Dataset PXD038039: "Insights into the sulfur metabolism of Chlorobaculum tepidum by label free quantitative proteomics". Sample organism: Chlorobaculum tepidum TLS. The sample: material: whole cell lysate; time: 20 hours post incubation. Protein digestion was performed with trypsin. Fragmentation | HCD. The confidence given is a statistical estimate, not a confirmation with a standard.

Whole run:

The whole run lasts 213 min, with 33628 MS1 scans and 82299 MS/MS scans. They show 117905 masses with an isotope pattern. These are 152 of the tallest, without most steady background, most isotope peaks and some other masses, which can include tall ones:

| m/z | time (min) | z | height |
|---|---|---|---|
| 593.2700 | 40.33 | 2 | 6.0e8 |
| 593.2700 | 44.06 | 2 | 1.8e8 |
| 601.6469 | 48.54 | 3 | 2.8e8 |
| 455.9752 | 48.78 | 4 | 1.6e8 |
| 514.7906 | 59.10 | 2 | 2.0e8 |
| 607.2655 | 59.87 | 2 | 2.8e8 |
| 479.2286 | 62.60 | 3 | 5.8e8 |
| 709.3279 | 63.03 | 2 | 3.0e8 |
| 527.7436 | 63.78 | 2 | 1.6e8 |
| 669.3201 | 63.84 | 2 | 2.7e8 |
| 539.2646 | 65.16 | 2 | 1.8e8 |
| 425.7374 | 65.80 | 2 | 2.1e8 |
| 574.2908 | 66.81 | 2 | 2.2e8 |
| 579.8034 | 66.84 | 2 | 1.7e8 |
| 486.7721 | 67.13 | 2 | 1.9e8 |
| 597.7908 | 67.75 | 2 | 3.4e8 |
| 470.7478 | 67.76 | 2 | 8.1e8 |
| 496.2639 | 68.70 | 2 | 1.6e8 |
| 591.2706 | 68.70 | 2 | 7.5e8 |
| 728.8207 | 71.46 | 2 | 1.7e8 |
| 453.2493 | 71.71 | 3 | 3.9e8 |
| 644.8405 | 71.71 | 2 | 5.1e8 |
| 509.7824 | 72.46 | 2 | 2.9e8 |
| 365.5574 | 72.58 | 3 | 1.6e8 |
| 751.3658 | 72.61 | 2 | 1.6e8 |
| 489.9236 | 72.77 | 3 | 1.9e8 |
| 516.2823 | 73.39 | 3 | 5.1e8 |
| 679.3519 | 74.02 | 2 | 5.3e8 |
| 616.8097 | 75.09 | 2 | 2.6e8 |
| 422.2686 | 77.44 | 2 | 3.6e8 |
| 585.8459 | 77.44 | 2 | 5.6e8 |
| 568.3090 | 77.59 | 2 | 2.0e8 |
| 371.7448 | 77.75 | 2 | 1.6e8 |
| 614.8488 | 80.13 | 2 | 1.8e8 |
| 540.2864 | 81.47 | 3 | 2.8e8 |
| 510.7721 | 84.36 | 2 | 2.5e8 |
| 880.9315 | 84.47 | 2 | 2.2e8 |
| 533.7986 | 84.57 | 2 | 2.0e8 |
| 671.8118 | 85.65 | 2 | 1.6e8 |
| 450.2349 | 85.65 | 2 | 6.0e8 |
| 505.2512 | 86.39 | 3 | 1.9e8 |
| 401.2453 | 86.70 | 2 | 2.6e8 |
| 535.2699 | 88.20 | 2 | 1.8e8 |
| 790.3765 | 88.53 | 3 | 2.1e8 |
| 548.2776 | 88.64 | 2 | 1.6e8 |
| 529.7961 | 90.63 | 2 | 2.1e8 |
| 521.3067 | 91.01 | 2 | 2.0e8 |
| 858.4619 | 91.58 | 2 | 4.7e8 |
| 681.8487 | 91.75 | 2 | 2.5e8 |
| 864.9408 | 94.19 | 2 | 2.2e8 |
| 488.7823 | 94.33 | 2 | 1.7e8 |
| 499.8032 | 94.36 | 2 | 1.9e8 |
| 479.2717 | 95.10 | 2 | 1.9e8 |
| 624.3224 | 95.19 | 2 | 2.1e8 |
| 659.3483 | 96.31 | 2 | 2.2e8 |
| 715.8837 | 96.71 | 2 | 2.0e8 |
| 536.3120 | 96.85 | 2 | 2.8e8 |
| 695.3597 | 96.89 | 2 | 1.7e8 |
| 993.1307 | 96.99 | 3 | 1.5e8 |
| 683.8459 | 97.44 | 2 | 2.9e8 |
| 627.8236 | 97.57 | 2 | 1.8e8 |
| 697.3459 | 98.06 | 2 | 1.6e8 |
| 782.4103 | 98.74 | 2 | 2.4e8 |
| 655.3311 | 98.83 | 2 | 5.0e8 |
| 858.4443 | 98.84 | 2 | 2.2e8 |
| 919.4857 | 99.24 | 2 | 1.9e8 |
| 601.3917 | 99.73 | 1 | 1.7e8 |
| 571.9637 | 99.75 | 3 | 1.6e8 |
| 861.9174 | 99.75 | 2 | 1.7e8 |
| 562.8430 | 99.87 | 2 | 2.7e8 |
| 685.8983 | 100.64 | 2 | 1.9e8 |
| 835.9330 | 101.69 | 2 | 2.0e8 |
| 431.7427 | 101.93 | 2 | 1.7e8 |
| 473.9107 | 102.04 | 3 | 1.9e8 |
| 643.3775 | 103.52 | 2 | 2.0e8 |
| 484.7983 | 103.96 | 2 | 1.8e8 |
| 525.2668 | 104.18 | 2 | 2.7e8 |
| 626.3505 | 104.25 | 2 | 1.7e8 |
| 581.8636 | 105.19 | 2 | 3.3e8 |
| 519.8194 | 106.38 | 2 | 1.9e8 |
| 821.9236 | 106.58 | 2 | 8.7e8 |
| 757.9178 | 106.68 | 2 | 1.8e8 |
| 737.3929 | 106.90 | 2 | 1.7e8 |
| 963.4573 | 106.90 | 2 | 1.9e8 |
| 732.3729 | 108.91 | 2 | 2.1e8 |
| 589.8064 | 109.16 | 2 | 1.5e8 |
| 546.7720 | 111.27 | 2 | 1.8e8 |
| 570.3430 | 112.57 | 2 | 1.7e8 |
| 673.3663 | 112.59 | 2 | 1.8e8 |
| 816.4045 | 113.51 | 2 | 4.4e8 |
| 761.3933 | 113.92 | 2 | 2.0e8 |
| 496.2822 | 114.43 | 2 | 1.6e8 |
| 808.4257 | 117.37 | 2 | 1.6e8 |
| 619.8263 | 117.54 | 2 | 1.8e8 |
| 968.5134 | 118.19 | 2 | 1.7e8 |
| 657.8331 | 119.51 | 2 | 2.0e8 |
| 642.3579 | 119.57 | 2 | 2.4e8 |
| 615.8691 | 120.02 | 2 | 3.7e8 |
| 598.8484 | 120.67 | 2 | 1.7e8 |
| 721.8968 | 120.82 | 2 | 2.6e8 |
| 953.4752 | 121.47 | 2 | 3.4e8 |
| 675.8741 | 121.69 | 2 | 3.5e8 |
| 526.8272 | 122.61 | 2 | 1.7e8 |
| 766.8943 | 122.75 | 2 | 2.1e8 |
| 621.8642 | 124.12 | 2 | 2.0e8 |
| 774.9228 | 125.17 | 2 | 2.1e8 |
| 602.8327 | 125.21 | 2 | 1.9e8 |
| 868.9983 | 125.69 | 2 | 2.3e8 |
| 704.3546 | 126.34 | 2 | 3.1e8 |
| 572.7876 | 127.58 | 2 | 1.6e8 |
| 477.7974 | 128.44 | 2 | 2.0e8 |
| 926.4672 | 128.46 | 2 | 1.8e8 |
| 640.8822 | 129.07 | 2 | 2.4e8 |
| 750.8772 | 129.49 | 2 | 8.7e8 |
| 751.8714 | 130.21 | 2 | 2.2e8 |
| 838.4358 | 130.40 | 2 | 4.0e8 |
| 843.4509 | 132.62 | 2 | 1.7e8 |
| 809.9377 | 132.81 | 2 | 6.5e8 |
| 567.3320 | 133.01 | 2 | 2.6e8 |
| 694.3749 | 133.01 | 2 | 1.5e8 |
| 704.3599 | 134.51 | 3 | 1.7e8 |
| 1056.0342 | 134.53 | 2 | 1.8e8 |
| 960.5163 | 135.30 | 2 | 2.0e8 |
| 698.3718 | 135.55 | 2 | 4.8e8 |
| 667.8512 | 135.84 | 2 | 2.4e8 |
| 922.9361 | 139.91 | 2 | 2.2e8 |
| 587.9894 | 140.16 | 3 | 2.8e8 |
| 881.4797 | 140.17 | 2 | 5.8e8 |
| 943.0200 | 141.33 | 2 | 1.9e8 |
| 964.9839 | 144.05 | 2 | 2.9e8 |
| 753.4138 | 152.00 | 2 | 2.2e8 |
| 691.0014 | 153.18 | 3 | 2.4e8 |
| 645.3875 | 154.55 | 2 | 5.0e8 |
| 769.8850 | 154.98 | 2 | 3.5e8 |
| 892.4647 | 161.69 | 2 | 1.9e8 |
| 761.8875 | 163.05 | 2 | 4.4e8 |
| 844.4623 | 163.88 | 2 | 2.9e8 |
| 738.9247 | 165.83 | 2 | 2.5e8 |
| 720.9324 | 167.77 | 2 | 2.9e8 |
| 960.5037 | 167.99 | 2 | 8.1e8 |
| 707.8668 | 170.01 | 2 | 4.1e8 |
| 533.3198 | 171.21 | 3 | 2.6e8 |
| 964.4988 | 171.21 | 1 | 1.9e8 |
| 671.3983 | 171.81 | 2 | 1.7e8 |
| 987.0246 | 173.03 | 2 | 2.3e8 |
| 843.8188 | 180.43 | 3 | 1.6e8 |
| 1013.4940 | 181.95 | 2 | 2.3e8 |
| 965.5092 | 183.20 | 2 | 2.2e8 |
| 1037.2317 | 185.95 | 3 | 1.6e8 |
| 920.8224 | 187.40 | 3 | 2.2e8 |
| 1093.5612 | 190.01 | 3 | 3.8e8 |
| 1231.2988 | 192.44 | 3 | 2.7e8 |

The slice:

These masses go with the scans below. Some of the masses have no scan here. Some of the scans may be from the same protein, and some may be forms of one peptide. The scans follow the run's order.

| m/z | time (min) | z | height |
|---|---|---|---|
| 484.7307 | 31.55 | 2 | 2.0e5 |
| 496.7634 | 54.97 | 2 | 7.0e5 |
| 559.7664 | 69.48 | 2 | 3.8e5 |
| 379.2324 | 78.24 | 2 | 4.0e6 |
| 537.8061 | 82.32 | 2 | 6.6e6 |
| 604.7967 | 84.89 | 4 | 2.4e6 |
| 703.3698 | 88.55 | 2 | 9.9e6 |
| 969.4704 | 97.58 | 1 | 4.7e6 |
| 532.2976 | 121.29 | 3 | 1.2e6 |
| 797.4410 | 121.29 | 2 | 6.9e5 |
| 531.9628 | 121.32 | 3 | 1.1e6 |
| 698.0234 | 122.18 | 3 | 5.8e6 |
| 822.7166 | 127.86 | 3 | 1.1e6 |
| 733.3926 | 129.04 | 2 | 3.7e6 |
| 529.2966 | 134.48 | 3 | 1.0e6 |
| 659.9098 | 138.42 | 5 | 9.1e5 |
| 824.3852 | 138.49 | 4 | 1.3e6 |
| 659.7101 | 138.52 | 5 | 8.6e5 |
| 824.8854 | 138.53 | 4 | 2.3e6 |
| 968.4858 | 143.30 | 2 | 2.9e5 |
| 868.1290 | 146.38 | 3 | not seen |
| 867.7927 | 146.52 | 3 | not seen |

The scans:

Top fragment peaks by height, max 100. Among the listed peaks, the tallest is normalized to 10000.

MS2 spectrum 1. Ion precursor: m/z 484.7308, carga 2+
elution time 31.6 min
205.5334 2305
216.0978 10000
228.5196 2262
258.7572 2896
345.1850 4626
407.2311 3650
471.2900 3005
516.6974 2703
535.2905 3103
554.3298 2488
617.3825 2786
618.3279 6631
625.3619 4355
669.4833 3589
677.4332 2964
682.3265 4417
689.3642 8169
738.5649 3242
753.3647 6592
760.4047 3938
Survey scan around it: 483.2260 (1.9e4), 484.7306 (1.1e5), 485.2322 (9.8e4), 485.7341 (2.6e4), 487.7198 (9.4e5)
Peaks accounted for: 407.23 y_3 +M(ox)LK, 535.29 y_4 +Q, 682.33 y_5 +M(ox), 753.36 y_6 +A, 216.10 b_3 +SGA, 471.29 y_4-CH4SO, 618.33 y_5-CH4SO, 689.36 y_6-CH4SO, 760.40 y_7-CH4SO
Candidate: SGAAM(ox)QM(ox)LK 0.99

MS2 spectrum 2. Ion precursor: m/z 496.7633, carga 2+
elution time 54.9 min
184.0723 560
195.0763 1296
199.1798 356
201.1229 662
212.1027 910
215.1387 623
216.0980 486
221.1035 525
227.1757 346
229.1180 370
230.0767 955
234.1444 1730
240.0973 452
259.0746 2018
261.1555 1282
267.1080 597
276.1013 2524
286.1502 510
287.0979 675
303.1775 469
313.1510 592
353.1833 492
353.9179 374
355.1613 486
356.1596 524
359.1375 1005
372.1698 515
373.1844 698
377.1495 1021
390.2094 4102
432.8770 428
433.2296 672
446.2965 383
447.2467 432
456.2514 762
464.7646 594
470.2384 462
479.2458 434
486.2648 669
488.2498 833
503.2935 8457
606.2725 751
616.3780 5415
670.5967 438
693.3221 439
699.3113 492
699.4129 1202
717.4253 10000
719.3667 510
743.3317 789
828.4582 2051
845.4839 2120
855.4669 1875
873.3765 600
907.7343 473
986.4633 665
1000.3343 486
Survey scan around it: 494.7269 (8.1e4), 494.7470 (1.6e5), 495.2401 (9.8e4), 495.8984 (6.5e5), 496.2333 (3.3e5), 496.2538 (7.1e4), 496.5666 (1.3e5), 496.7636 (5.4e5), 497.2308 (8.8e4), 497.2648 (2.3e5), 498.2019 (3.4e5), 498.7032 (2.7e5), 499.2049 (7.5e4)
Peaks accounted for: 303.18 y_2 +QR, 390.21 y_3 +S, 503.29 y_4 +L, 616.38 y_5 +I, 717.43 y_6 +T, 845.48 y_7 +Q, 276.10 b_2 +M(ox)Q, 377.15 b_3 +T, 286.15 y_2-NH3, 373.18 y_3-NH3, 486.26 y_4-NH3, 699.41 y_6-H2O, 828.46 y_7-NH3, 212.10 b_2-CH4SO, 259.07 b_2-NH3, 313.15 b_3-CH4SO, 359.14 b_3-H2O, 464.76 prec-CH4SO(2+), 488.25 prec-NH3(2+), 199.18 internal-IL-CO, 201.12 internal-LS, 215.14 internal-TI, 216.10 internal-SQ, 227.18 internal-IL
Candidate: M(ox)QTILSQR 0.99

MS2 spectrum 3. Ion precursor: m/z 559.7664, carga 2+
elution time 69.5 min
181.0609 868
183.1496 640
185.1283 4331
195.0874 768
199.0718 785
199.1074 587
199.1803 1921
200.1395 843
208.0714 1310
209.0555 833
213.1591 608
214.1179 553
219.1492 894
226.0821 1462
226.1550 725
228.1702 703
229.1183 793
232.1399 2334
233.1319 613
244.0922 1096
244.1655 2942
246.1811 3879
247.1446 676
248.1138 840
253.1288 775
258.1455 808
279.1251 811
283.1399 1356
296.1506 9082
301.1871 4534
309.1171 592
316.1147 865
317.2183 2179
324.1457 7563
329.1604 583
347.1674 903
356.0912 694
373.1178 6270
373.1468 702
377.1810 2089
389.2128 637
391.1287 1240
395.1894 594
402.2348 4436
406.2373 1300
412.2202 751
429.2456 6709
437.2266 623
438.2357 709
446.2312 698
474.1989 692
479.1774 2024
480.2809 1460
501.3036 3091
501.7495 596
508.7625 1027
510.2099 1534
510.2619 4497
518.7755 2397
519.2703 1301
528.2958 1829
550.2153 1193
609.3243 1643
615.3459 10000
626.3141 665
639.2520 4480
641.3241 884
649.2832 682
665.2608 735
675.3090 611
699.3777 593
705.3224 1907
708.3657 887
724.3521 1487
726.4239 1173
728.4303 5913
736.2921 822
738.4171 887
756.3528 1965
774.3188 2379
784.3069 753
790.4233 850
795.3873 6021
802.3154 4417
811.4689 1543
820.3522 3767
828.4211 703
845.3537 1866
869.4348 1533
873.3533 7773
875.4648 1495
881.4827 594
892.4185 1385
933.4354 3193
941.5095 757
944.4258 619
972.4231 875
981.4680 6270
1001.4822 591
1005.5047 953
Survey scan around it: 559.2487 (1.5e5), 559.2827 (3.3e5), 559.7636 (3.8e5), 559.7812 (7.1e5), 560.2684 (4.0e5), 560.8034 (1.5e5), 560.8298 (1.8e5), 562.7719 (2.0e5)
Peaks accounted for: 246.18 y_2 +VK, 317.22 y_3 +A, 480.28 y_4 +Y, 609.32 y_5 +E, 724.35 y_6 +D, 795.39 y_7 +A, 981.47 y_8 +W, 324.15 b_2 +HW, 510.21 b_4 +AD, 639.25 b_5 +E, 802.32 b_6 +Y, 873.35 b_7 +A, 972.42 b_8 +V, 228.17 y_2-H2O, 784.31 b_6-H2O, 296.15 a_2, 774.32 a_6, 845.35 a_7, 944.43 a_8, 316.11 internal-ADE, 479.18 internal-ADEY
Candidate: HWADEYAVK 0.99
Probably co-isolated: ENM(ox)INVTGPK, 2+, precursor 559.78. Ions: 244.09 b_2, 244.17 y_2, 301.19 y_3, 391.13 b_3, 402.23 y_4, 501.30 y_5, 615.35 y_6, 728.43 y_7, 875.46 y_8

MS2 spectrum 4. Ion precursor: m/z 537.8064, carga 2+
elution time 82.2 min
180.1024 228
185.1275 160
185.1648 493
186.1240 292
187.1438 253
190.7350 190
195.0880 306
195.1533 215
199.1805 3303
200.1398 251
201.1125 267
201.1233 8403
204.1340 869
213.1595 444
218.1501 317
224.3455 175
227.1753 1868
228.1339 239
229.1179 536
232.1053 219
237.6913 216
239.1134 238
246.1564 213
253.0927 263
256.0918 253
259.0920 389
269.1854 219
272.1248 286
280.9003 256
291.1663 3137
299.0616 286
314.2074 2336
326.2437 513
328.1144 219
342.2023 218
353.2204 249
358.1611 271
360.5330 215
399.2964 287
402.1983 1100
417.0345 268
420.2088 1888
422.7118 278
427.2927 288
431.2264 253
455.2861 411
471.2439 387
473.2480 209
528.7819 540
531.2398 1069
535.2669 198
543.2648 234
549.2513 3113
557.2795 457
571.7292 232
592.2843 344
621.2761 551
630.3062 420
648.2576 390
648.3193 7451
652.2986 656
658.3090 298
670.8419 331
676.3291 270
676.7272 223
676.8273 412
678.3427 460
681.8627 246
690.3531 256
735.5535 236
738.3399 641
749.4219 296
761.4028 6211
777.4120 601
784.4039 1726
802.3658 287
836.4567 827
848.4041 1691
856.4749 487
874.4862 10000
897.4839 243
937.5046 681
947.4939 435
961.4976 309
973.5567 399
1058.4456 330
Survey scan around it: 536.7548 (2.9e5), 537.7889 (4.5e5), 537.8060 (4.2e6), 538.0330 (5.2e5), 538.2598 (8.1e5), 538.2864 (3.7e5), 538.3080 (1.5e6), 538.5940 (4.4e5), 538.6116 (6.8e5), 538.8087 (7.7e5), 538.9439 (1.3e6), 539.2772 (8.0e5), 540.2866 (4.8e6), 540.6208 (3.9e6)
Peaks accounted for: 204.13 y_2 +GK, 291.17 y_3 +S, 420.21 y_4 +E, 549.25 y_5 +E, 648.32 y_6 +V, 761.40 y_7 +L, 874.49 y_8 +L, 973.56 y_9 +V, 201.12 b_2 +TV, 314.21 b_3 +L, 427.29 b_4 +L, 186.12 y_2-H2O, 402.20 y_4-H2O, 531.24 y_5-H2O, 630.31 y_6-H2O, 856.47 y_8-H2O, 399.30 a_4, 185.16 internal-VL-CO, 199.18 internal-LL-CO, 213.16 internal-VL, 227.18 internal-LL, 229.12 internal-VE, 259.09 internal-EE, 326.24 internal-VLL, 342.20 internal-LVE, 358.16 internal-VEE, 455.29 internal-LLVE, 471.24 internal-LVEE
Candidate: TVLLVEESGK 0.99

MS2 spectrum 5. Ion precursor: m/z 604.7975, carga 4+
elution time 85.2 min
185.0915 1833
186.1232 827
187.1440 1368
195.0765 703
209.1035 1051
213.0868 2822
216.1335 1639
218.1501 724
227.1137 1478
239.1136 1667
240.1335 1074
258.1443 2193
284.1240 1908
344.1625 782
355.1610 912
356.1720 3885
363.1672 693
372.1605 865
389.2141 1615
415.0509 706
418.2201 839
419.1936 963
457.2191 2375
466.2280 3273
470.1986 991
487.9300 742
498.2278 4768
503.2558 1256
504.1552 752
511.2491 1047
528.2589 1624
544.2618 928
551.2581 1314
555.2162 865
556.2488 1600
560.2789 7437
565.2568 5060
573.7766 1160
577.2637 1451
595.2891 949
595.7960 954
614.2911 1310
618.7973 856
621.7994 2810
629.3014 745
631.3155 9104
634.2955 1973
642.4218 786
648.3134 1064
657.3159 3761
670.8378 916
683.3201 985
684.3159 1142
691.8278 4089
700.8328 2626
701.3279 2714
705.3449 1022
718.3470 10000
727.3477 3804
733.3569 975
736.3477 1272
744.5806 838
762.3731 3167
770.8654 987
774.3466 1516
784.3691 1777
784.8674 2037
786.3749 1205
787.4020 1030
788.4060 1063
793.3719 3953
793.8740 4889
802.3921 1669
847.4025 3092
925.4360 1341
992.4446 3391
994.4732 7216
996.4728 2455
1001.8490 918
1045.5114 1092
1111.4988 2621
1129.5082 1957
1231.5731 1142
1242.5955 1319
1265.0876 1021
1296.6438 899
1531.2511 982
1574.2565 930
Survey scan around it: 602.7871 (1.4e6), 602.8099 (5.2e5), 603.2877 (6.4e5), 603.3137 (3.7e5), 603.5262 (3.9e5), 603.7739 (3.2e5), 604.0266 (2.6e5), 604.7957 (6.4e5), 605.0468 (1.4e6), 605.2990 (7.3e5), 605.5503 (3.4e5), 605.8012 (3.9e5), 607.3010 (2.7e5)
Peaks accounted for: 389.21 y_3 +NQK, 503.26 y_4 +N, 560.28 y_5 +G, 631.32 y_6 +A, 718.35 y_7 +S, 733.36 y_21(3+), 356.17 b_3 +FAH, 457.22 b_4 +T, 528.26 b_5 +A, 629.30 b_6 +T, 992.44 b_9 +YEA, 1129.51 b_10 +H, 565.26 b_10(2+), 1242.60 b_11 +I, 621.80 b_11(2+), 657.32 b_12(2+) +A, 700.83 b_13(2+) +S, 736.35 b_14(2+) +A, 793.37 b_15(2+) +N, 258.14 y_2-NH3, 614.29 y_6-NH3, 701.33 y_7-NH3, 1111.50 b_10-H2O, 556.25 b_10-H2O(2+), 648.31 b_12-H2O(2+), 691.83 b_13-H2O(2+), 727.35 b_14-H2O(2+), 784.37 b_15-H2O(2+), 784.87 b_15-NH3(2+), 209.10 internal-AH, 239.11 internal-HT, 793.87 b_15(2+) 13C
Candidate: FAHTATYEAHIASANISAGNNQK 0.99

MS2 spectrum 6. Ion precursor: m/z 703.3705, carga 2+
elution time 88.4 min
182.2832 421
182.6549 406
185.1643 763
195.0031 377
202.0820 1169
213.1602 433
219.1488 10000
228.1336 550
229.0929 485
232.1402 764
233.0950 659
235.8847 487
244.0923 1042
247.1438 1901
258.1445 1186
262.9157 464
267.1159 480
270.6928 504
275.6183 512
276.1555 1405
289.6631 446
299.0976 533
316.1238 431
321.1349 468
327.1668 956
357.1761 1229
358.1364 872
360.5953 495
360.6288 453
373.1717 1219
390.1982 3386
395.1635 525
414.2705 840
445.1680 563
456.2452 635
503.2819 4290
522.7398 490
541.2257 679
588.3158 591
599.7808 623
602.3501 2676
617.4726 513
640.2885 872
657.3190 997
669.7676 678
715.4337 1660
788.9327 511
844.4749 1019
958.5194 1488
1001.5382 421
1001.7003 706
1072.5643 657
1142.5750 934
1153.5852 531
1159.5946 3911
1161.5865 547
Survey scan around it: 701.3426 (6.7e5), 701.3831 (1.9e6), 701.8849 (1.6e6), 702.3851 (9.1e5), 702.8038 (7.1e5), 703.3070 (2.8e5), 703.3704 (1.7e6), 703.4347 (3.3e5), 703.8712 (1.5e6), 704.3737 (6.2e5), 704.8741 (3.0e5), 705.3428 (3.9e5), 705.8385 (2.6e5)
Peaks accounted for: 276.16 y_2 +EK, 390.20 y_3 +N, 503.28 y_4 +I, 602.35 y_5 +V, 715.43 y_6 +L, 844.47 y_7 +E, 958.52 y_8 +N, 1072.56 y_9 +N, 1159.59 y_10 +S, 247.14 b_2 +FV, 258.14 y_2-H2O, 373.17 y_3-NH3, 1142.58 y_10-NH3, 219.15 a_2, 185.16 internal-LV-CO, 202.08 internal-SN, 213.16 internal-LV, 228.13 internal-IN, 229.09 internal-NN, 244.09 internal-NE, 316.12 internal-SNN, 357.18 internal-NEL, 358.14 internal-NNE, 445.17 internal-SNNE, 456.25 internal-NELV
Candidate: FVSNNELVINEK 0.99

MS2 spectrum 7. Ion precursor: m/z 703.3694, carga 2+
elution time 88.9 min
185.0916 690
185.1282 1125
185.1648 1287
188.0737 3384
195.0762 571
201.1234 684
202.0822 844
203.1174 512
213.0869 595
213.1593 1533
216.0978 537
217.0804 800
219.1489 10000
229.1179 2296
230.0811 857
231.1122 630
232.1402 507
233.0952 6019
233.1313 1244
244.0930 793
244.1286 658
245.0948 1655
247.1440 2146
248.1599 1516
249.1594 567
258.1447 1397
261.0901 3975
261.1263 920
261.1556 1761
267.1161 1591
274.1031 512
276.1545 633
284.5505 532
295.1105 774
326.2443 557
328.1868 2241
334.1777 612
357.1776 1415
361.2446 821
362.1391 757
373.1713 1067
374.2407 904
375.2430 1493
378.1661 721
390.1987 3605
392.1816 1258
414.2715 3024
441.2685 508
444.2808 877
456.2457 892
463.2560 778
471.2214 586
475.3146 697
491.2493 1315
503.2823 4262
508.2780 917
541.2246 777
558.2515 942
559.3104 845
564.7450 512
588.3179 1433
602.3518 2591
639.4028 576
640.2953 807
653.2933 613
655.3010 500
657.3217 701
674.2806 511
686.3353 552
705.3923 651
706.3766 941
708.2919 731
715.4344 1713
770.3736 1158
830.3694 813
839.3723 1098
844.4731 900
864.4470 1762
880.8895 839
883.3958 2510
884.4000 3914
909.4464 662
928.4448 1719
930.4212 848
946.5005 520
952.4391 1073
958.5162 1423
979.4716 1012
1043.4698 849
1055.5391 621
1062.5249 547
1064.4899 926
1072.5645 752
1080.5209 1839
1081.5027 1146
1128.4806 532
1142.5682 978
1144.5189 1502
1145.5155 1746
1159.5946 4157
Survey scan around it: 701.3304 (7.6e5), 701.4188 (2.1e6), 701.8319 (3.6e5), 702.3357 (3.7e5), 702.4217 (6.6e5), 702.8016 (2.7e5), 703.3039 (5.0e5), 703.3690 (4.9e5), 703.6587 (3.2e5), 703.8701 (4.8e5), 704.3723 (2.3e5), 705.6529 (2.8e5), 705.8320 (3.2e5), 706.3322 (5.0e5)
The same precursor as scan 6. Shared peaks include that scan's y_3, y_4, y_5, y_6, y_7, y_8, y_9 and y_10.
Peaks accounted for: 276.15 y_2 +EK, 390.20 y_3 +N, 503.28 y_4 +I, 602.35 y_5 +V, 715.43 y_6 +L, 844.47 y_7 +E, 958.52 y_8 +N, 1072.56 y_9 +N, 1159.59 y_10 +S, 247.14 b_2 +FV, 334.18 b_3 +S, 258.14 y_2-H2O, 373.17 y_3-NH3, 1055.54 y_9-NH3, 1142.57 y_10-NH3, 674.28 b_6-NH3, 219.15 a_2, 326.24 internal-LVI, 357.18 internal-NEL, 456.25 internal-NELV, 471.22 internal-NNEL
Candidate: FVSNNELVINEK 0.99
Probably co-isolated: METDGTFDM(ox)ITK, 2+, precursor 702.80. Ions: 248.16 y_2, 261.09 b_2, 361.24 y_3, 362.14 b_3, 508.28 y_4, 770.37 y_6, 928.44 y_8, 1043.47 y_9, 1144.52 y_10

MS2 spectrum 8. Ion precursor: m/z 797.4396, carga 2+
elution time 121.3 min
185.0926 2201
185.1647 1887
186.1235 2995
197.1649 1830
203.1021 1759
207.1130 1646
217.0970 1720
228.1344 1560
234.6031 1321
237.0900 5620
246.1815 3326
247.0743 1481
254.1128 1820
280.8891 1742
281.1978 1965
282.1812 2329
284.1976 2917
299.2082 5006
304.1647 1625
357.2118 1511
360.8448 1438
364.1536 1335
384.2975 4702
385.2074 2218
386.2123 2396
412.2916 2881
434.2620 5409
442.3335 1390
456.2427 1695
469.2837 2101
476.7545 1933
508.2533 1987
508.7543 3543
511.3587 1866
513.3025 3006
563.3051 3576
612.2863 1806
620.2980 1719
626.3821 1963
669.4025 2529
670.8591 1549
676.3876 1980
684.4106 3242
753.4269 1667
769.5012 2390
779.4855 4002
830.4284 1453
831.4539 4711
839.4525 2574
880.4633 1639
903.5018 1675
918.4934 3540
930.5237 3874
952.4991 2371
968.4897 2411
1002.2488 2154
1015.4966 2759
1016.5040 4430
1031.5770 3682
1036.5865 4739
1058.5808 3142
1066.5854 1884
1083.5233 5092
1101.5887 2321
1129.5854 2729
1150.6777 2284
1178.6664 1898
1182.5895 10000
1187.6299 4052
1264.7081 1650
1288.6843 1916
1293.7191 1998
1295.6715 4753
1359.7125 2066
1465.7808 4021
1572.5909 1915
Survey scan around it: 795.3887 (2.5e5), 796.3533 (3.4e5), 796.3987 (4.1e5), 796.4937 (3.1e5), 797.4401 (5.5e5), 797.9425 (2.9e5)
Peaks accounted for: 246.18 y_2 +VK, 434.26 y_4 +TS, 563.31 y_5 +E, 676.39 y_6 +L, 839.45 y_7 +Y, 968.49 y_8 +E, 1083.52 y_9 +D, 1182.59 y_10 +V, 1295.67 y_11 +I, 1465.78 y_13 +GI, 186.12 b_2 +KG, 299.21 b_3 +I, 412.29 b_4 +I, 511.36 b_5 +V, 626.38 b_6 +D, 918.49 b_8 +EY, 1031.58 b_9 +L, 281.20 b_3-H2O, 282.18 b_3-NH3, 384.30 a_4, 284.20 internal-GII
Candidate: KGIIVDEYLETSVK 0.99
Probably co-isolated: FSATEQVDVIVTER, 2+, precursor 797.41. Ions: 831.45 y_7, 930.52 y_8, 1058.58 y_9, 1187.63 y_10, 1359.71 y_12

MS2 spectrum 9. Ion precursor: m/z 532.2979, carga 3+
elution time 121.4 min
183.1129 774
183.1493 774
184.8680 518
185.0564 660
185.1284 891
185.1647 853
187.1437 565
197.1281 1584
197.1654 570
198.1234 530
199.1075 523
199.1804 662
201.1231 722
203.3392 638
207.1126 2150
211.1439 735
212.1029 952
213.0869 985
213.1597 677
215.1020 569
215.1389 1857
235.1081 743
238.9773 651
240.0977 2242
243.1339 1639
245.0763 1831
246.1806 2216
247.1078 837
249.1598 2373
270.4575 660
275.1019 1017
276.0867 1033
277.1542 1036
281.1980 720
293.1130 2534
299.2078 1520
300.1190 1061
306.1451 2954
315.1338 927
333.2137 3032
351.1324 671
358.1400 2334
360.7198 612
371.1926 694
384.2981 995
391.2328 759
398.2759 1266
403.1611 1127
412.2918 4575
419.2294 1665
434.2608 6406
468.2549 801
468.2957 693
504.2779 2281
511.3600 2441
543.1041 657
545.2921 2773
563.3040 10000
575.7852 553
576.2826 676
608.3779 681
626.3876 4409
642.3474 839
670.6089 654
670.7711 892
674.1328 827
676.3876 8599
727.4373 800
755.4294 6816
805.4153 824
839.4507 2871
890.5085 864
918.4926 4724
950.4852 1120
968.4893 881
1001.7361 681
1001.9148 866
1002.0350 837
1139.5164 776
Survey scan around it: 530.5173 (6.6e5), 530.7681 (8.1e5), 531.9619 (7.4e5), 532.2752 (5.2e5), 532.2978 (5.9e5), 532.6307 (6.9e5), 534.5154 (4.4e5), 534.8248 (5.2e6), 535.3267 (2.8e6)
Peaks accounted for: 246.18 y_2 +VK, 333.21 y_3 +S, 434.26 y_4 +T, 563.30 y_5 +E, 676.39 y_6 +L, 839.45 y_7 +Y, 968.49 y_8 +E, 299.21 b_3 +KGI, 412.29 b_4 +I, 511.36 b_5 +V, 626.39 b_6 +D, 755.43 b_7 +E, 918.49 b_8 +Y, 545.29 y_5-H2O, 950.49 y_8-H2O, 281.20 b_3-H2O, 608.38 b_6-H2O, 384.30 a_4, 727.44 a_7, 185.16 internal-IV-CO, 213.16 internal-IV, 215.10 internal-VD, 215.14 internal-LE-CO, 243.13 internal-LE, 245.08 internal-DE, 249.16 internal-YL-CO, 275.10 internal-EY-H2O, 277.15 internal-YL, 293.11 internal-EY
Candidate: KGIIVDEYLETSVK via the M+1 peak 0.99

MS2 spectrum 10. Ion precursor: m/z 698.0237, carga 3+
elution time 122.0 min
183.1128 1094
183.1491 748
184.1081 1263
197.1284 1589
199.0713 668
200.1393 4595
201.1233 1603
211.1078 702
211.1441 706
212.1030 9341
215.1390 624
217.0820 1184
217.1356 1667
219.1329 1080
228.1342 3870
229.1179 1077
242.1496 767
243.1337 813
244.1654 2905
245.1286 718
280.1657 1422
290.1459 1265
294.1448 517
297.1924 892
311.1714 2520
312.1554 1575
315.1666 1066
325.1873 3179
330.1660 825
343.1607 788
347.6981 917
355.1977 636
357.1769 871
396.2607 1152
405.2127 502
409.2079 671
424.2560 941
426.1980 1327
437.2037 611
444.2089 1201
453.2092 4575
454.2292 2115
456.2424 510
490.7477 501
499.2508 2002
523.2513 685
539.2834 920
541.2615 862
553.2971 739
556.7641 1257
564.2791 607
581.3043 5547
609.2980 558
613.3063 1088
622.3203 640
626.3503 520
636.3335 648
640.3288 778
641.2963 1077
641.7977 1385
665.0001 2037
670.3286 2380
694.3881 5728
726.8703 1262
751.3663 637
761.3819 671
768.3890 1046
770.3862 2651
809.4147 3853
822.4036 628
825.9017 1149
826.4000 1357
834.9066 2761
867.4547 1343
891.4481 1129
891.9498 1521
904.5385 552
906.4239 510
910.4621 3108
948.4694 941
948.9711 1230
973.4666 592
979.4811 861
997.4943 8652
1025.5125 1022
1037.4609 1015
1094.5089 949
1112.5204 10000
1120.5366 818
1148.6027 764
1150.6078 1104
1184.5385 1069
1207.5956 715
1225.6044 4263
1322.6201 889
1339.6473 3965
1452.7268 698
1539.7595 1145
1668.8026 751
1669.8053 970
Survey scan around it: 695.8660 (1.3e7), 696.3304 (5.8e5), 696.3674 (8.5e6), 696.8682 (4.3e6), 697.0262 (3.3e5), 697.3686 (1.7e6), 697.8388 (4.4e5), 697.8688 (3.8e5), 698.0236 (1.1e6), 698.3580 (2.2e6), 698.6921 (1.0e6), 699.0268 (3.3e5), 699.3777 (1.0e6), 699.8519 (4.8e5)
Peaks accounted for: 290.15 y_2 +DR, 453.21 y_3 +Y, 581.30 y_4 +K, 694.39 y_5 +I, 347.70 y_5(2+), 809.41 y_6 +D, 405.21 y_6(2+), 910.46 y_7 +T, 997.49 y_8 +S, 499.25 y_8(2+), 1112.52 y_9 +D, 556.76 y_9(2+), 1225.60 y_10 +L, 613.31 y_10(2+), 1339.65 y_11 +N, 670.33 y_11(2+), 1452.73 y_12 +L, 726.87 y_12(2+), 1539.76 y_13 +S, 770.39 y_13(2+), 1668.80 y_14 +E, 834.91 y_14(2+), 891.45 y_15(2+) +I, 948.47 y_16(2+) +N, 665.00 y_17(3+) +P, 197.13 b_2 +VP, 311.17 b_3 +N, 424.26 b_4 +I, 553.30 b_5 +E, 640.33 b_6 +S, 867.45 b_8 +LN, 564.28 y_4-NH3, 979.48 y_8-H2O, 1094.51 y_9-H2O, 1207.60 y_10-H2O, 1322.62 y_11-NH3, 761.38 y_13-H2O(2+), 825.90 y_14-H2O(2+), 826.40 y_14-NH3(2+), 294.14 b_3-NH3, 622.32 b_6-H2O, 396.26 a_4, 183.11 internal-SL-H2O, 184.11 internal-PN-CO, 199.07 internal-ES-H2O, 200.14 internal-NI-CO, 201.12 internal-SL, 212.10 internal-PN, 215.14 internal-IE-CO, 217.08 internal-ES, 228.13 internal-NI, 229.12 internal-LD, 243.13 internal-IE, 312.16 internal-IES-H2O, 315.17 internal-SLN, 325.19 internal-PNI, 330.17 internal-IES, 343.16 internal-NLD, 357.18 internal-NIE, 444.21 internal-NIES, 454.23 internal-PNIE, 456.24 internal-LNLD, 541.26 internal-PNIES, 891.95 y_15(2+) 13C, 948.97 y_16(2+) 13C, 1669.81 y_14 13C
Candidate: VPNIESLNLDSTDIKYDR 0.99

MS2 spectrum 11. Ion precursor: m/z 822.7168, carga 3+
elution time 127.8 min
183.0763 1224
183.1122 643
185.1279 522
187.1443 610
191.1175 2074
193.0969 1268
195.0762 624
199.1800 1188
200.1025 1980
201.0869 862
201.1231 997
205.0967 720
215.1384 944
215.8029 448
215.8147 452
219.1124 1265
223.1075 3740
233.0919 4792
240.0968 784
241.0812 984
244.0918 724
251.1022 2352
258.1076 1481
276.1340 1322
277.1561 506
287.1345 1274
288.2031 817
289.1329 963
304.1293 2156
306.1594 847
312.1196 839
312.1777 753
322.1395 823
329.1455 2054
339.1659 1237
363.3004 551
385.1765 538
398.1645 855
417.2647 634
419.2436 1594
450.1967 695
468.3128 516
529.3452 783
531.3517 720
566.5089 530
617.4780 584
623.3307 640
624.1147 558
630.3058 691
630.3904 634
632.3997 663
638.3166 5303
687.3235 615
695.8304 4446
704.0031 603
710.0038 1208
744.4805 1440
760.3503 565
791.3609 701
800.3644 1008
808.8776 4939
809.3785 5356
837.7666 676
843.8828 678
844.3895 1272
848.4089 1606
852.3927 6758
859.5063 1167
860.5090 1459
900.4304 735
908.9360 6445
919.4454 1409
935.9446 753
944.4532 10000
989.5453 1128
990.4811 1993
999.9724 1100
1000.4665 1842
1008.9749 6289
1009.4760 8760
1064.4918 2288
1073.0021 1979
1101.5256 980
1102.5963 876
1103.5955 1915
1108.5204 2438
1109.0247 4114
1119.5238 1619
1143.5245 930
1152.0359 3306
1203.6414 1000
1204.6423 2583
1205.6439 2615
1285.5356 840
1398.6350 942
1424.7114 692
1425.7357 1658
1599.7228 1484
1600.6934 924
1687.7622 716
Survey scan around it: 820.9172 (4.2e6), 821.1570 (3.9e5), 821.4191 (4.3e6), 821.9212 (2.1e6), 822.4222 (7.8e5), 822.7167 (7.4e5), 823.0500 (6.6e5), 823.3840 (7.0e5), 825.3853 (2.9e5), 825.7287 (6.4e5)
Peaks accounted for: 306.16 y_2 +MR, 419.24 y_3 +I, 848.41 y_6 +WNE, 919.45 y_7 +A, 990.48 y_8 +A, 1119.52 y_9 +E, 638.32 y_10(2+) +R, 695.83 y_11(2+) +D, 760.35 y_12(2+) +E, 808.88 y_13(2+) +P, 852.39 y_14(2+) +S, 908.94 y_15(2+) +L, 944.45 y_16(2+) +A, 1008.97 y_17(2+) +E, 1073.00 y_18(2+) +Q, 1108.52 y_19(2+) +A, 1152.04 y_20(2+) +S, 251.10 b_2 +YS, 322.14 b_3 +A, 450.20 b_4 +Q, 289.13 y_2-NH3, 1599.72 y_13-NH3, 800.36 y_13-NH3(2+), 843.88 y_14-NH3(2+), 900.43 y_15-NH3(2+), 935.94 y_16-NH3(2+), 999.97 y_17-H2O(2+), 1000.47 y_17-NH3(2+), 1064.49 y_18-NH3(2+), 1143.52 y_20-NH3(2+), 233.09 b_2-H2O, 304.13 b_3-H2O, 223.11 a_2, 183.08 internal-EA-H2O, 183.11 internal-LS-H2O, 185.13 internal-AL, 200.10 internal-AQ, 201.09 internal-EA, 201.12 internal-LS, 240.10 internal-QE-H2O, 244.09 internal-NE, 258.11 internal-QE, 287.13 internal-SAQ, 329.15 internal-AQE, 809.38 y_13(2+) 13C, 844.39 y_14-NH3(2+) 13C, 1009.48 y_17(2+) 13C, 1109.02 y_19(2+) 13C
Candidate: YSAQEALSPEDREAAWNEIMR 0.99

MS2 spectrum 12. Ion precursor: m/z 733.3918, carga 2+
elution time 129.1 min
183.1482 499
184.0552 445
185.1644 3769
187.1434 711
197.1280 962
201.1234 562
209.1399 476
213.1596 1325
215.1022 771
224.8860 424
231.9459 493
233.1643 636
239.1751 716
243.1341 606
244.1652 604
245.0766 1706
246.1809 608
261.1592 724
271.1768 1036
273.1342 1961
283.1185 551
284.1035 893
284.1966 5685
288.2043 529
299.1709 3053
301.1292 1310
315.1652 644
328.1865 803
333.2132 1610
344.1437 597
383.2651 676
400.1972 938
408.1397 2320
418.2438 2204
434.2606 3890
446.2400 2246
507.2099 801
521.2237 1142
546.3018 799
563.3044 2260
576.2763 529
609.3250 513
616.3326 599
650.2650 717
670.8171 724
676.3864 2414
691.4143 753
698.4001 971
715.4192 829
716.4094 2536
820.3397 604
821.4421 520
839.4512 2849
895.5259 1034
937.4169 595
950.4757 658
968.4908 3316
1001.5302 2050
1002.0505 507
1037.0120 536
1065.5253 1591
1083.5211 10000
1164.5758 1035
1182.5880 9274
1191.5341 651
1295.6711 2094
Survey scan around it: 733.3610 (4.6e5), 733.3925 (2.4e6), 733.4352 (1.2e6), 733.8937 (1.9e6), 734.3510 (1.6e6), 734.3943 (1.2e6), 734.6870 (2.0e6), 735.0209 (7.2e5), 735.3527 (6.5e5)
Relative to scan 8, this peptide measures about 128.10 Da lighter. The peaks in common include scan 8's y_4, y_5, y_6, y_7, y_8, y_9, y_10 and y_11. Shifted by that mass: scan 8's b_4 to 284.20 (b_3 here), b_5 to 383.27 (b_4 here).
Peaks accounted for: 246.18 y_2 +VK, 333.21 y_3 +S, 434.26 y_4 +T, 563.30 y_5 +E, 676.39 y_6 +L, 839.45 y_7 +Y, 968.49 y_8 +E, 1083.52 y_9 +D, 1182.59 y_10 +V, 1295.67 y_11 +I, 284.20 b_3 +GII, 383.27 b_4 +V, 821.44 y_7-H2O, 950.48 y_8-H2O, 1164.58 y_10-H2O, 609.33 b_6-H2O, 185.16 internal-IV-CO, 213.16 internal-IV, 215.10 internal-VD, 243.13 internal-LE, 245.08 internal-DE, 328.19 internal-IVD, 344.14 internal-VDE, 408.14 internal-DEY, 507.21 internal-VDEY, 521.22 internal-DEYL
Candidate: GIIVDEYLETSVK 0.99

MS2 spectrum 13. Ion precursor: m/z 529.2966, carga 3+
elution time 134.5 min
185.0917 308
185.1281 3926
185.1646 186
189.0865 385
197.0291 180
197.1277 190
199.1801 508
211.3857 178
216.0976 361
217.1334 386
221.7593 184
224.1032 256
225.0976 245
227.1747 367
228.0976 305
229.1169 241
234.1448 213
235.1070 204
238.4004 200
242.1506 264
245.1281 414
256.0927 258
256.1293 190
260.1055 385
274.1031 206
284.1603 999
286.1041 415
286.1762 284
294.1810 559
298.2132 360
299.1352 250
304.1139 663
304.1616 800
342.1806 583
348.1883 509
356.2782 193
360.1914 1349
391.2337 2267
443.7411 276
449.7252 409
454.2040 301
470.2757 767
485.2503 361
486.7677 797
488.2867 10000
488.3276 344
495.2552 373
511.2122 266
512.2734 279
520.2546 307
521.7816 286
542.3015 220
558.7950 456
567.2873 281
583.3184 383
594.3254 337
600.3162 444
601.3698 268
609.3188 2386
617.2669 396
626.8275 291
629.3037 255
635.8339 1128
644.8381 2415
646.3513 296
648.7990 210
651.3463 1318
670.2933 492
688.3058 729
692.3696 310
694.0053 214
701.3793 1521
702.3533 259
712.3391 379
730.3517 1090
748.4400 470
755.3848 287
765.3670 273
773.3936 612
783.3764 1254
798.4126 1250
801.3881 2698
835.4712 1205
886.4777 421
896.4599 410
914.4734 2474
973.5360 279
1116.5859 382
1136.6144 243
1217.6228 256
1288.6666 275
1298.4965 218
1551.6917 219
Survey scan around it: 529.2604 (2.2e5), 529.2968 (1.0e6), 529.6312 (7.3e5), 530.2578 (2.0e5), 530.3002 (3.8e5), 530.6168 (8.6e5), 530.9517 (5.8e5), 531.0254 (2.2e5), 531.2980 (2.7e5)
Peaks accounted for: 294.18 y_2 +FK, 391.23 y_3 +P, 488.29 y_4 +P, 601.37 y_5 +I, 748.44 y_6 +F, 835.47 y_7 +S, 486.77 y_8(2+) +H, 1116.59 y_10 +GS, 558.80 y_10(2+), 1217.62 y_11 +T, 609.32 y_11(2+), 1288.67 y_12 +A, 644.84 y_12(2+), 701.38 y_13(2+) +I, 185.13 b_2 +AI, 298.21 b_3 +I, 470.28 y_4-H2O, 600.32 y_11-H2O(2+), 635.83 y_12-H2O(2+), 692.37 y_13-H2O(2+), 199.18 internal-II-CO, 217.13 internal-PF-CO, 225.10 internal-SH, 227.17 internal-II, 235.11 internal-SF, 245.13 internal-PF, 286.18 internal-IAT, 342.18 internal-PPF, 485.25 internal-HSFI
Candidate: AIIATGSHSFIPPFK 0.99

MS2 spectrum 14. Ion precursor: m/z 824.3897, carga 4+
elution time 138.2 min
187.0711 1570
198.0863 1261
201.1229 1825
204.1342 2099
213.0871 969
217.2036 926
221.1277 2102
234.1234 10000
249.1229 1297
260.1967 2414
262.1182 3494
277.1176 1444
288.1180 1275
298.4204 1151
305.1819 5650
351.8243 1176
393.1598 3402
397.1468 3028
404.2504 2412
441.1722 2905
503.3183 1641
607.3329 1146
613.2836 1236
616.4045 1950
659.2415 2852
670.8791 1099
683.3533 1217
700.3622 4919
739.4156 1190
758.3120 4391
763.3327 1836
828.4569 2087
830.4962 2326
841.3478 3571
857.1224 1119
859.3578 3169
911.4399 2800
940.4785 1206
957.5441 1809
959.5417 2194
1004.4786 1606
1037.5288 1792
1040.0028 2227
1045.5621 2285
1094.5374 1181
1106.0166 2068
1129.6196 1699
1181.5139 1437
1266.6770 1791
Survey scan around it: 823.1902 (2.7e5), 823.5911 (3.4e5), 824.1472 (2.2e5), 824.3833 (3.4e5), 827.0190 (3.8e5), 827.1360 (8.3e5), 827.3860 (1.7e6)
Peaks accounted for: 204.13 y_2 +GK, 305.18 y_3 +T, 404.25 y_4 +V, 503.32 y_5 +V, 616.40 y_6 +L, 830.50 y_8 +DV, 959.54 y_9 +E, 1094.54 y_20(2+), 397.15 b_4, 659.24 b_6 +FD, 758.31 b_7 +V, 859.36 b_8 +T, 841.35 b_8-H2O, 288.12 internal-TDA
Candidate: SDGHFDVTFTDANGSEHKENFEDVLVVTGK 0.90

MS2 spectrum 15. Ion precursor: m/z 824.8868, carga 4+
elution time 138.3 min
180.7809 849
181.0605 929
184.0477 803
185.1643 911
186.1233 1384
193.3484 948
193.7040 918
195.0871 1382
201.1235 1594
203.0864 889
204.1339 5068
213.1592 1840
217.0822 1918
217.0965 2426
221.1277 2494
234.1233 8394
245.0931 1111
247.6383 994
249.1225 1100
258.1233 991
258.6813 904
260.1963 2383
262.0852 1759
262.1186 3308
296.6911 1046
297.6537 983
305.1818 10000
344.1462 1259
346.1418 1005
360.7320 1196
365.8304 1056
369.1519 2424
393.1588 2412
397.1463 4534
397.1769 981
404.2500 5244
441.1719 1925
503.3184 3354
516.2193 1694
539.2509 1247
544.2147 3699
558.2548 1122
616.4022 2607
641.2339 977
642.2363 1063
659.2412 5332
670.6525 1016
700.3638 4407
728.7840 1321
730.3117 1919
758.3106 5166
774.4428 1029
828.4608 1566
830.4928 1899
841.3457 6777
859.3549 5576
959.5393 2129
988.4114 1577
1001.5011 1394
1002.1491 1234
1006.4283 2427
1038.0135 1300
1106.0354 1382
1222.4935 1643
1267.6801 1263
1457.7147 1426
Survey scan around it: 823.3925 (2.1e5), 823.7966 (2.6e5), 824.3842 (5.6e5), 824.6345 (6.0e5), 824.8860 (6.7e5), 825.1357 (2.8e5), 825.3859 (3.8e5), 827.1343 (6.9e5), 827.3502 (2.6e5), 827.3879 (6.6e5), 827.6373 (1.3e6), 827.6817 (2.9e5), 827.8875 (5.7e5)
Peaks accounted for: 204.13 y_2 +GK, 305.18 y_3 +T, 404.25 y_4 +V, 503.32 y_5 +V, 616.40 y_6 +L, 830.49 y_8 +DV, 959.54 y_9 +E, 1001.50 y_18(2+), 397.15 b_4, 544.21 b_5 +F, 659.24 b_6 +D, 758.31 b_7 +V, 859.35 b_8 +T, 1006.43 b_9 +F, 1222.49 b_11 +TD, 730.31 b_20(3+), 186.12 y_2-H2O, 641.23 b_6-H2O, 841.35 b_8-H2O, 988.41 b_9-H2O, 369.15 a_4, 516.22 a_5, 185.16 internal-VL-CO, 195.09 internal-GH, 201.12 internal-VT, 213.16 internal-VL, 217.08 internal-TD, 221.13 internal-TF-CO, 234.12 internal-NF-CO, 249.12 internal-TF, 262.12 internal-NF, 344.15 internal-EDV, 642.24 b_6-H2O 13C
Candidate: SDGHFDVTFTDANGSEHKENFEDVLVVTGK via the M+2 peak 0.99

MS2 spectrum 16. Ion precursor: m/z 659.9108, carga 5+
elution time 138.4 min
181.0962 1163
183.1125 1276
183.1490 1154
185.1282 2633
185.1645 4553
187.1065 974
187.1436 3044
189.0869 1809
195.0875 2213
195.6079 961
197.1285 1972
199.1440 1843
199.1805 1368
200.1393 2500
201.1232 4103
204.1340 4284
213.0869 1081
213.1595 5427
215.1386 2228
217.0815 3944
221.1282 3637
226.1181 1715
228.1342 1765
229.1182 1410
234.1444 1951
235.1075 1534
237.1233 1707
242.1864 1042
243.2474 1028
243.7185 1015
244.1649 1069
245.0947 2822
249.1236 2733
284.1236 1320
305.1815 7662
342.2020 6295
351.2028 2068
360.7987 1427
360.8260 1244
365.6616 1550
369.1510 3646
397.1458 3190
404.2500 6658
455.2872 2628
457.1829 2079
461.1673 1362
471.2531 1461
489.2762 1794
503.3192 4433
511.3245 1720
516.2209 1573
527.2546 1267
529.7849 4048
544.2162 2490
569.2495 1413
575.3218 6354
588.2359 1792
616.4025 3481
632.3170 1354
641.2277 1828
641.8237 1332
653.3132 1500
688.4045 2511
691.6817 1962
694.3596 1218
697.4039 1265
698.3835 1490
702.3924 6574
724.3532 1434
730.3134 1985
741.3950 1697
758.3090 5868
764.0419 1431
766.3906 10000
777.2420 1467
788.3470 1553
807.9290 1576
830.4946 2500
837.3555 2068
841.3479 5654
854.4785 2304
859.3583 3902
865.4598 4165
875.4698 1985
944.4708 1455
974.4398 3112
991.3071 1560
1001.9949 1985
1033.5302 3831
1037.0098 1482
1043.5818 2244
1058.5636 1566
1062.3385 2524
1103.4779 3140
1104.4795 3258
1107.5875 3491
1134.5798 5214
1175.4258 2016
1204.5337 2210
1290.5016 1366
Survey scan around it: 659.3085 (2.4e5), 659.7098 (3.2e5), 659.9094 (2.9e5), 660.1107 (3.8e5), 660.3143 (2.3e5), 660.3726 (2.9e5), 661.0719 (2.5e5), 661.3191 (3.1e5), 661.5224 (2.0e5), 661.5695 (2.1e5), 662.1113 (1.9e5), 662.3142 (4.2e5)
Peaks accounted for: 204.13 y_2 +GK, 305.18 y_3 +T, 404.25 y_4 +V, 503.32 y_5 +V, 616.40 y_6 +L, 830.49 y_8 +DV, 807.93 y_14(2+), 944.47 y_17(2+) +GSE, 1037.01 y_19(2+) +AN, 691.68 y_19(3+), 397.15 b_4, 544.22 b_5 +F, 758.31 b_7 +DV, 859.36 b_8 +T, 730.31 b_20(3+), 187.11 y_2-NH3, 641.23 b_6-H2O, 841.35 b_8-H2O, 369.15 a_4, 516.22 a_5, 457.18 internal-DGHF
Candidate: SDGHFDVTFTDANGSEHKENFEDVLVVTGK via the M+1 peak 0.90

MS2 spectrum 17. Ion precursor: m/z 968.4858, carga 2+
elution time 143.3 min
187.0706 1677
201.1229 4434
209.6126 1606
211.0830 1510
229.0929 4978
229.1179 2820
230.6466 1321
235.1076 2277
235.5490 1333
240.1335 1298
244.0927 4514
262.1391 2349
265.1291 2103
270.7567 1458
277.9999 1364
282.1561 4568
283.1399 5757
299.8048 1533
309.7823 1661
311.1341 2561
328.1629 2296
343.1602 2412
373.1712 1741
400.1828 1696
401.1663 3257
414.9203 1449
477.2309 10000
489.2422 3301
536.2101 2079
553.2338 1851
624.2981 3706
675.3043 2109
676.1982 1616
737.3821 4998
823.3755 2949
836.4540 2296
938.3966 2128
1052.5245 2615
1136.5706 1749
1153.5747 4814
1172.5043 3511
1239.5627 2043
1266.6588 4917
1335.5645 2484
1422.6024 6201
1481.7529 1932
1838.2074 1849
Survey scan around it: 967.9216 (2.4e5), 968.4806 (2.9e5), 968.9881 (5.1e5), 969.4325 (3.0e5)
Peaks accounted for: 262.14 y_2 +DK, 477.23 y_4 +SQ, 624.30 y_5 +F, 737.38 y_6 +L, 836.45 y_7 +V, 1052.52 y_9 +SE, 1153.57 y_10 +T, 1266.66 y_11 +L, 229.09 b_3 +GNG, 328.16 b_4 +V, 373.17 y_3-NH3, 211.08 b_3-H2O, 311.13 b_4-NH3, 553.23 b_6-H2O, 343.16 internal-VQD, 400.18 internal-GVQD
Candidate: GNGVQDVLTSEVLFSQDK 0.99

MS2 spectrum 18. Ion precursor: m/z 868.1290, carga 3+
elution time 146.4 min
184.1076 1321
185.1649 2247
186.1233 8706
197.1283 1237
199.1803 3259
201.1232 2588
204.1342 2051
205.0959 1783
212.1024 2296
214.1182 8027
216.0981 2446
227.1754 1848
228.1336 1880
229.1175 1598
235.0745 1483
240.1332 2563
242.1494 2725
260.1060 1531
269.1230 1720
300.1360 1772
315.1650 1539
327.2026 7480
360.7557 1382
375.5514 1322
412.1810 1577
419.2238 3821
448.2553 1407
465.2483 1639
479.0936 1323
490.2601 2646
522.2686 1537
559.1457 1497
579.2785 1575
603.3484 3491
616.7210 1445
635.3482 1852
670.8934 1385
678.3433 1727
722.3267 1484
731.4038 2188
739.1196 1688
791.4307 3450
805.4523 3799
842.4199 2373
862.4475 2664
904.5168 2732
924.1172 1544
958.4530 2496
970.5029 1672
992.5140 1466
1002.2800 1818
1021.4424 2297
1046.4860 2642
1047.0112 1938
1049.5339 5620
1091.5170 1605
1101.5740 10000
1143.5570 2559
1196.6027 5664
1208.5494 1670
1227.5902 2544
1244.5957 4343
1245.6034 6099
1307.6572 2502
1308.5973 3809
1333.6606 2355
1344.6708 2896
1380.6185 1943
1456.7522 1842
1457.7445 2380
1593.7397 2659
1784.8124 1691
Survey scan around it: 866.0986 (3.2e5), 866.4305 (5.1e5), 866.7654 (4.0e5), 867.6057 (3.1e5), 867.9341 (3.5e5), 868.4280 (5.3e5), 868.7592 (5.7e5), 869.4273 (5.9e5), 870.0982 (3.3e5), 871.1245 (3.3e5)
Peaks accounted for: 204.13 y_2 +GK, 419.22 y_4 +SQ, 490.26 y_5 +A, 603.35 y_6 +L, 731.40 y_7 +Q, 862.45 y_8 +M, 1101.57 y_11 +PAA, 579.28 b_5, 678.34 b_6 +V, 791.43 b_7 +I, 904.52 b_8 +I, 186.12 y_2-H2O, 315.17 y_3-NH3
Candidate: STKFDVIIIGGGPGGTPAAMQLASQGK via the M+1 peak 0.90

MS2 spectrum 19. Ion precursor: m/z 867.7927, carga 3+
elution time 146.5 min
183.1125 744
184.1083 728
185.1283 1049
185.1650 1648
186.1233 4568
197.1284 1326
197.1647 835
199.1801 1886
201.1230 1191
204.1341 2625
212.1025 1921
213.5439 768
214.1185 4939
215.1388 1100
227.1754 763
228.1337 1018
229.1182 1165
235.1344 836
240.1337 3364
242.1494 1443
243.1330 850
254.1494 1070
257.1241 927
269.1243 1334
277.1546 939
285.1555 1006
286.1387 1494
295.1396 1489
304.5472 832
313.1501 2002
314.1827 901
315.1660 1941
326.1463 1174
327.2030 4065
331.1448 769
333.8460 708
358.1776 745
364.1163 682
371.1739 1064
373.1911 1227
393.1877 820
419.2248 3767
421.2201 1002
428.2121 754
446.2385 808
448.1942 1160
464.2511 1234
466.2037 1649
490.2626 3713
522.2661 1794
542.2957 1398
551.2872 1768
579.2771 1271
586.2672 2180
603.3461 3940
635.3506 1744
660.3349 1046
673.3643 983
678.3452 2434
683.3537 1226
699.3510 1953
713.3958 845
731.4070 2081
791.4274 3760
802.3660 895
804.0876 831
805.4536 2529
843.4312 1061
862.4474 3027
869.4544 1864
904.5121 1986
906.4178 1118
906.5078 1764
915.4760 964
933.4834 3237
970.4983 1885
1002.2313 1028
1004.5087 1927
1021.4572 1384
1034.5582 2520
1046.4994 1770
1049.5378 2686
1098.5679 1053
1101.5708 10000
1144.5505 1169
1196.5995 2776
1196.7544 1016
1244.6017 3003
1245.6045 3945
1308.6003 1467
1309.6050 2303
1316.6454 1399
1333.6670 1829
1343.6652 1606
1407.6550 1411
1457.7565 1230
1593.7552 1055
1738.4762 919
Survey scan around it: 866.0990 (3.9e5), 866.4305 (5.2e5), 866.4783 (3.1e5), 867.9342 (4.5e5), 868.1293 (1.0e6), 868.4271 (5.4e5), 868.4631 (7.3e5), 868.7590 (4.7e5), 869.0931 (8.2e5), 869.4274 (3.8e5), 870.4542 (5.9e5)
Peaks accounted for: 204.13 y_2 +GK, 419.22 y_4 +SQ, 490.26 y_5 +A, 603.35 y_6 +L, 731.41 y_7 +Q, 862.45 y_8 +M, 933.48 y_9 +A, 1004.51 y_10 +A, 1101.57 y_11 +P, 551.29 y_11(2+), 464.25 b_4, 579.28 b_5 +D, 678.35 b_6 +V, 791.43 b_7 +I, 904.51 b_8 +I, 186.12 y_2-H2O, 314.18 y_3-H2O, 315.17 y_3-NH3, 713.40 y_7-H2O, 915.48 y_9-H2O, 446.24 b_4-H2O, 660.33 b_6-H2O, 212.10 internal-GGP, 228.13 internal-IGG, 240.13 internal-PAA, 269.12 internal-GGGP, 285.16 internal-IGGG, 313.15 internal-PGGT, 331.14 internal-AMQ, 371.17 internal-PAAM, 373.19 internal-MQL
Candidate: STKFDVIIIGGGPGGTPAAMQLASQGK 0.99
Probably co-isolated: TAQQLYEGIDLGSEGATGLITYM(ox)R, 3+, precursor 868.43. Ions: 542.30 b_5, 586.27 y_4, 699.35 y_5, 869.45 y_7, 970.50 y_8, 1098.57 y_10

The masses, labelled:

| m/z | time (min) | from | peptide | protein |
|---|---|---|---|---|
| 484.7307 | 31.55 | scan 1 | SGAAM(ox)QM(ox)LK | lpd-2 |
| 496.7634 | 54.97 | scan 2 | M(ox)QTILSQR | lpd-2 |
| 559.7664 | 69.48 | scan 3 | HWADEYAVK | lpd-2 |
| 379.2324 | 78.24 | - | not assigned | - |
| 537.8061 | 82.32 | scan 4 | TVLLVEESGK | lpd-2 |
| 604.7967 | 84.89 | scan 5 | FAHTATYEAHIASANISAGNNQK | lpd-2 |
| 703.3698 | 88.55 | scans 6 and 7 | FVSNNELVINEK | lpd-2 |
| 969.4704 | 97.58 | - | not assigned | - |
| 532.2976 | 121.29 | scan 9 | KGIIVDEYLETSVK via the M+1 peak | lpd-2 |
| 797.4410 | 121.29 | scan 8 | KGIIVDEYLETSVK | lpd-2 |
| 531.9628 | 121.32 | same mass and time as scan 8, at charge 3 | KGIIVDEYLETSVK | lpd-2 |
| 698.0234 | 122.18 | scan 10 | VPNIESLNLDSTDIKYDR | lpd-2 |
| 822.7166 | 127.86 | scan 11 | YSAQEALSPEDREAAWNEIMR | lpd-2 |
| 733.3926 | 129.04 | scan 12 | GIIVDEYLETSVK | lpd-2 |
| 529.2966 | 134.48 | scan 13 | AIIATGSHSFIPPFK | lpd-2 |
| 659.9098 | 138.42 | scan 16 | SDGHFDVTFTDANGSEHKENFEDVLVVTGK via the M+1 peak | lpd-2 |
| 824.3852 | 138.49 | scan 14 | SDGHFDVTFTDANGSEHKENFEDVLVVTGK | lpd-2 |
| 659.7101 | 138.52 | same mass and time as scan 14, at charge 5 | SDGHFDVTFTDANGSEHKENFEDVLVVTGK | lpd-2 |
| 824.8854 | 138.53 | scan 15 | SDGHFDVTFTDANGSEHKENFEDVLVVTGK via the M+2 peak | lpd-2 |
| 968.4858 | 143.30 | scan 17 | GNGVQDVLTSEVLFSQDK | lpd-2 |
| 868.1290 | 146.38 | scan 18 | STKFDVIIIGGGPGGTPAAMQLASQGK via the M+1 peak | lpd-2 |
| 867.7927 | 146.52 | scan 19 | STKFDVIIIGGGPGGTPAAMQLASQGK | lpd-2 |

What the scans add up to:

- Scans 1, 2, 3, 4, 5, 6, 7, 8, 9, 10, 11, 12, 13, 14, 15, 16, 17, 18 and 19: 14 peptides of Dihydrolipoamide dehydrogenase (lpd-2, Q8KB36). These scans cover residues 2-38, 56-64, 67-87, 89-105, 119-130, 143-175, 248-309 and 323-345 of its 467 residues.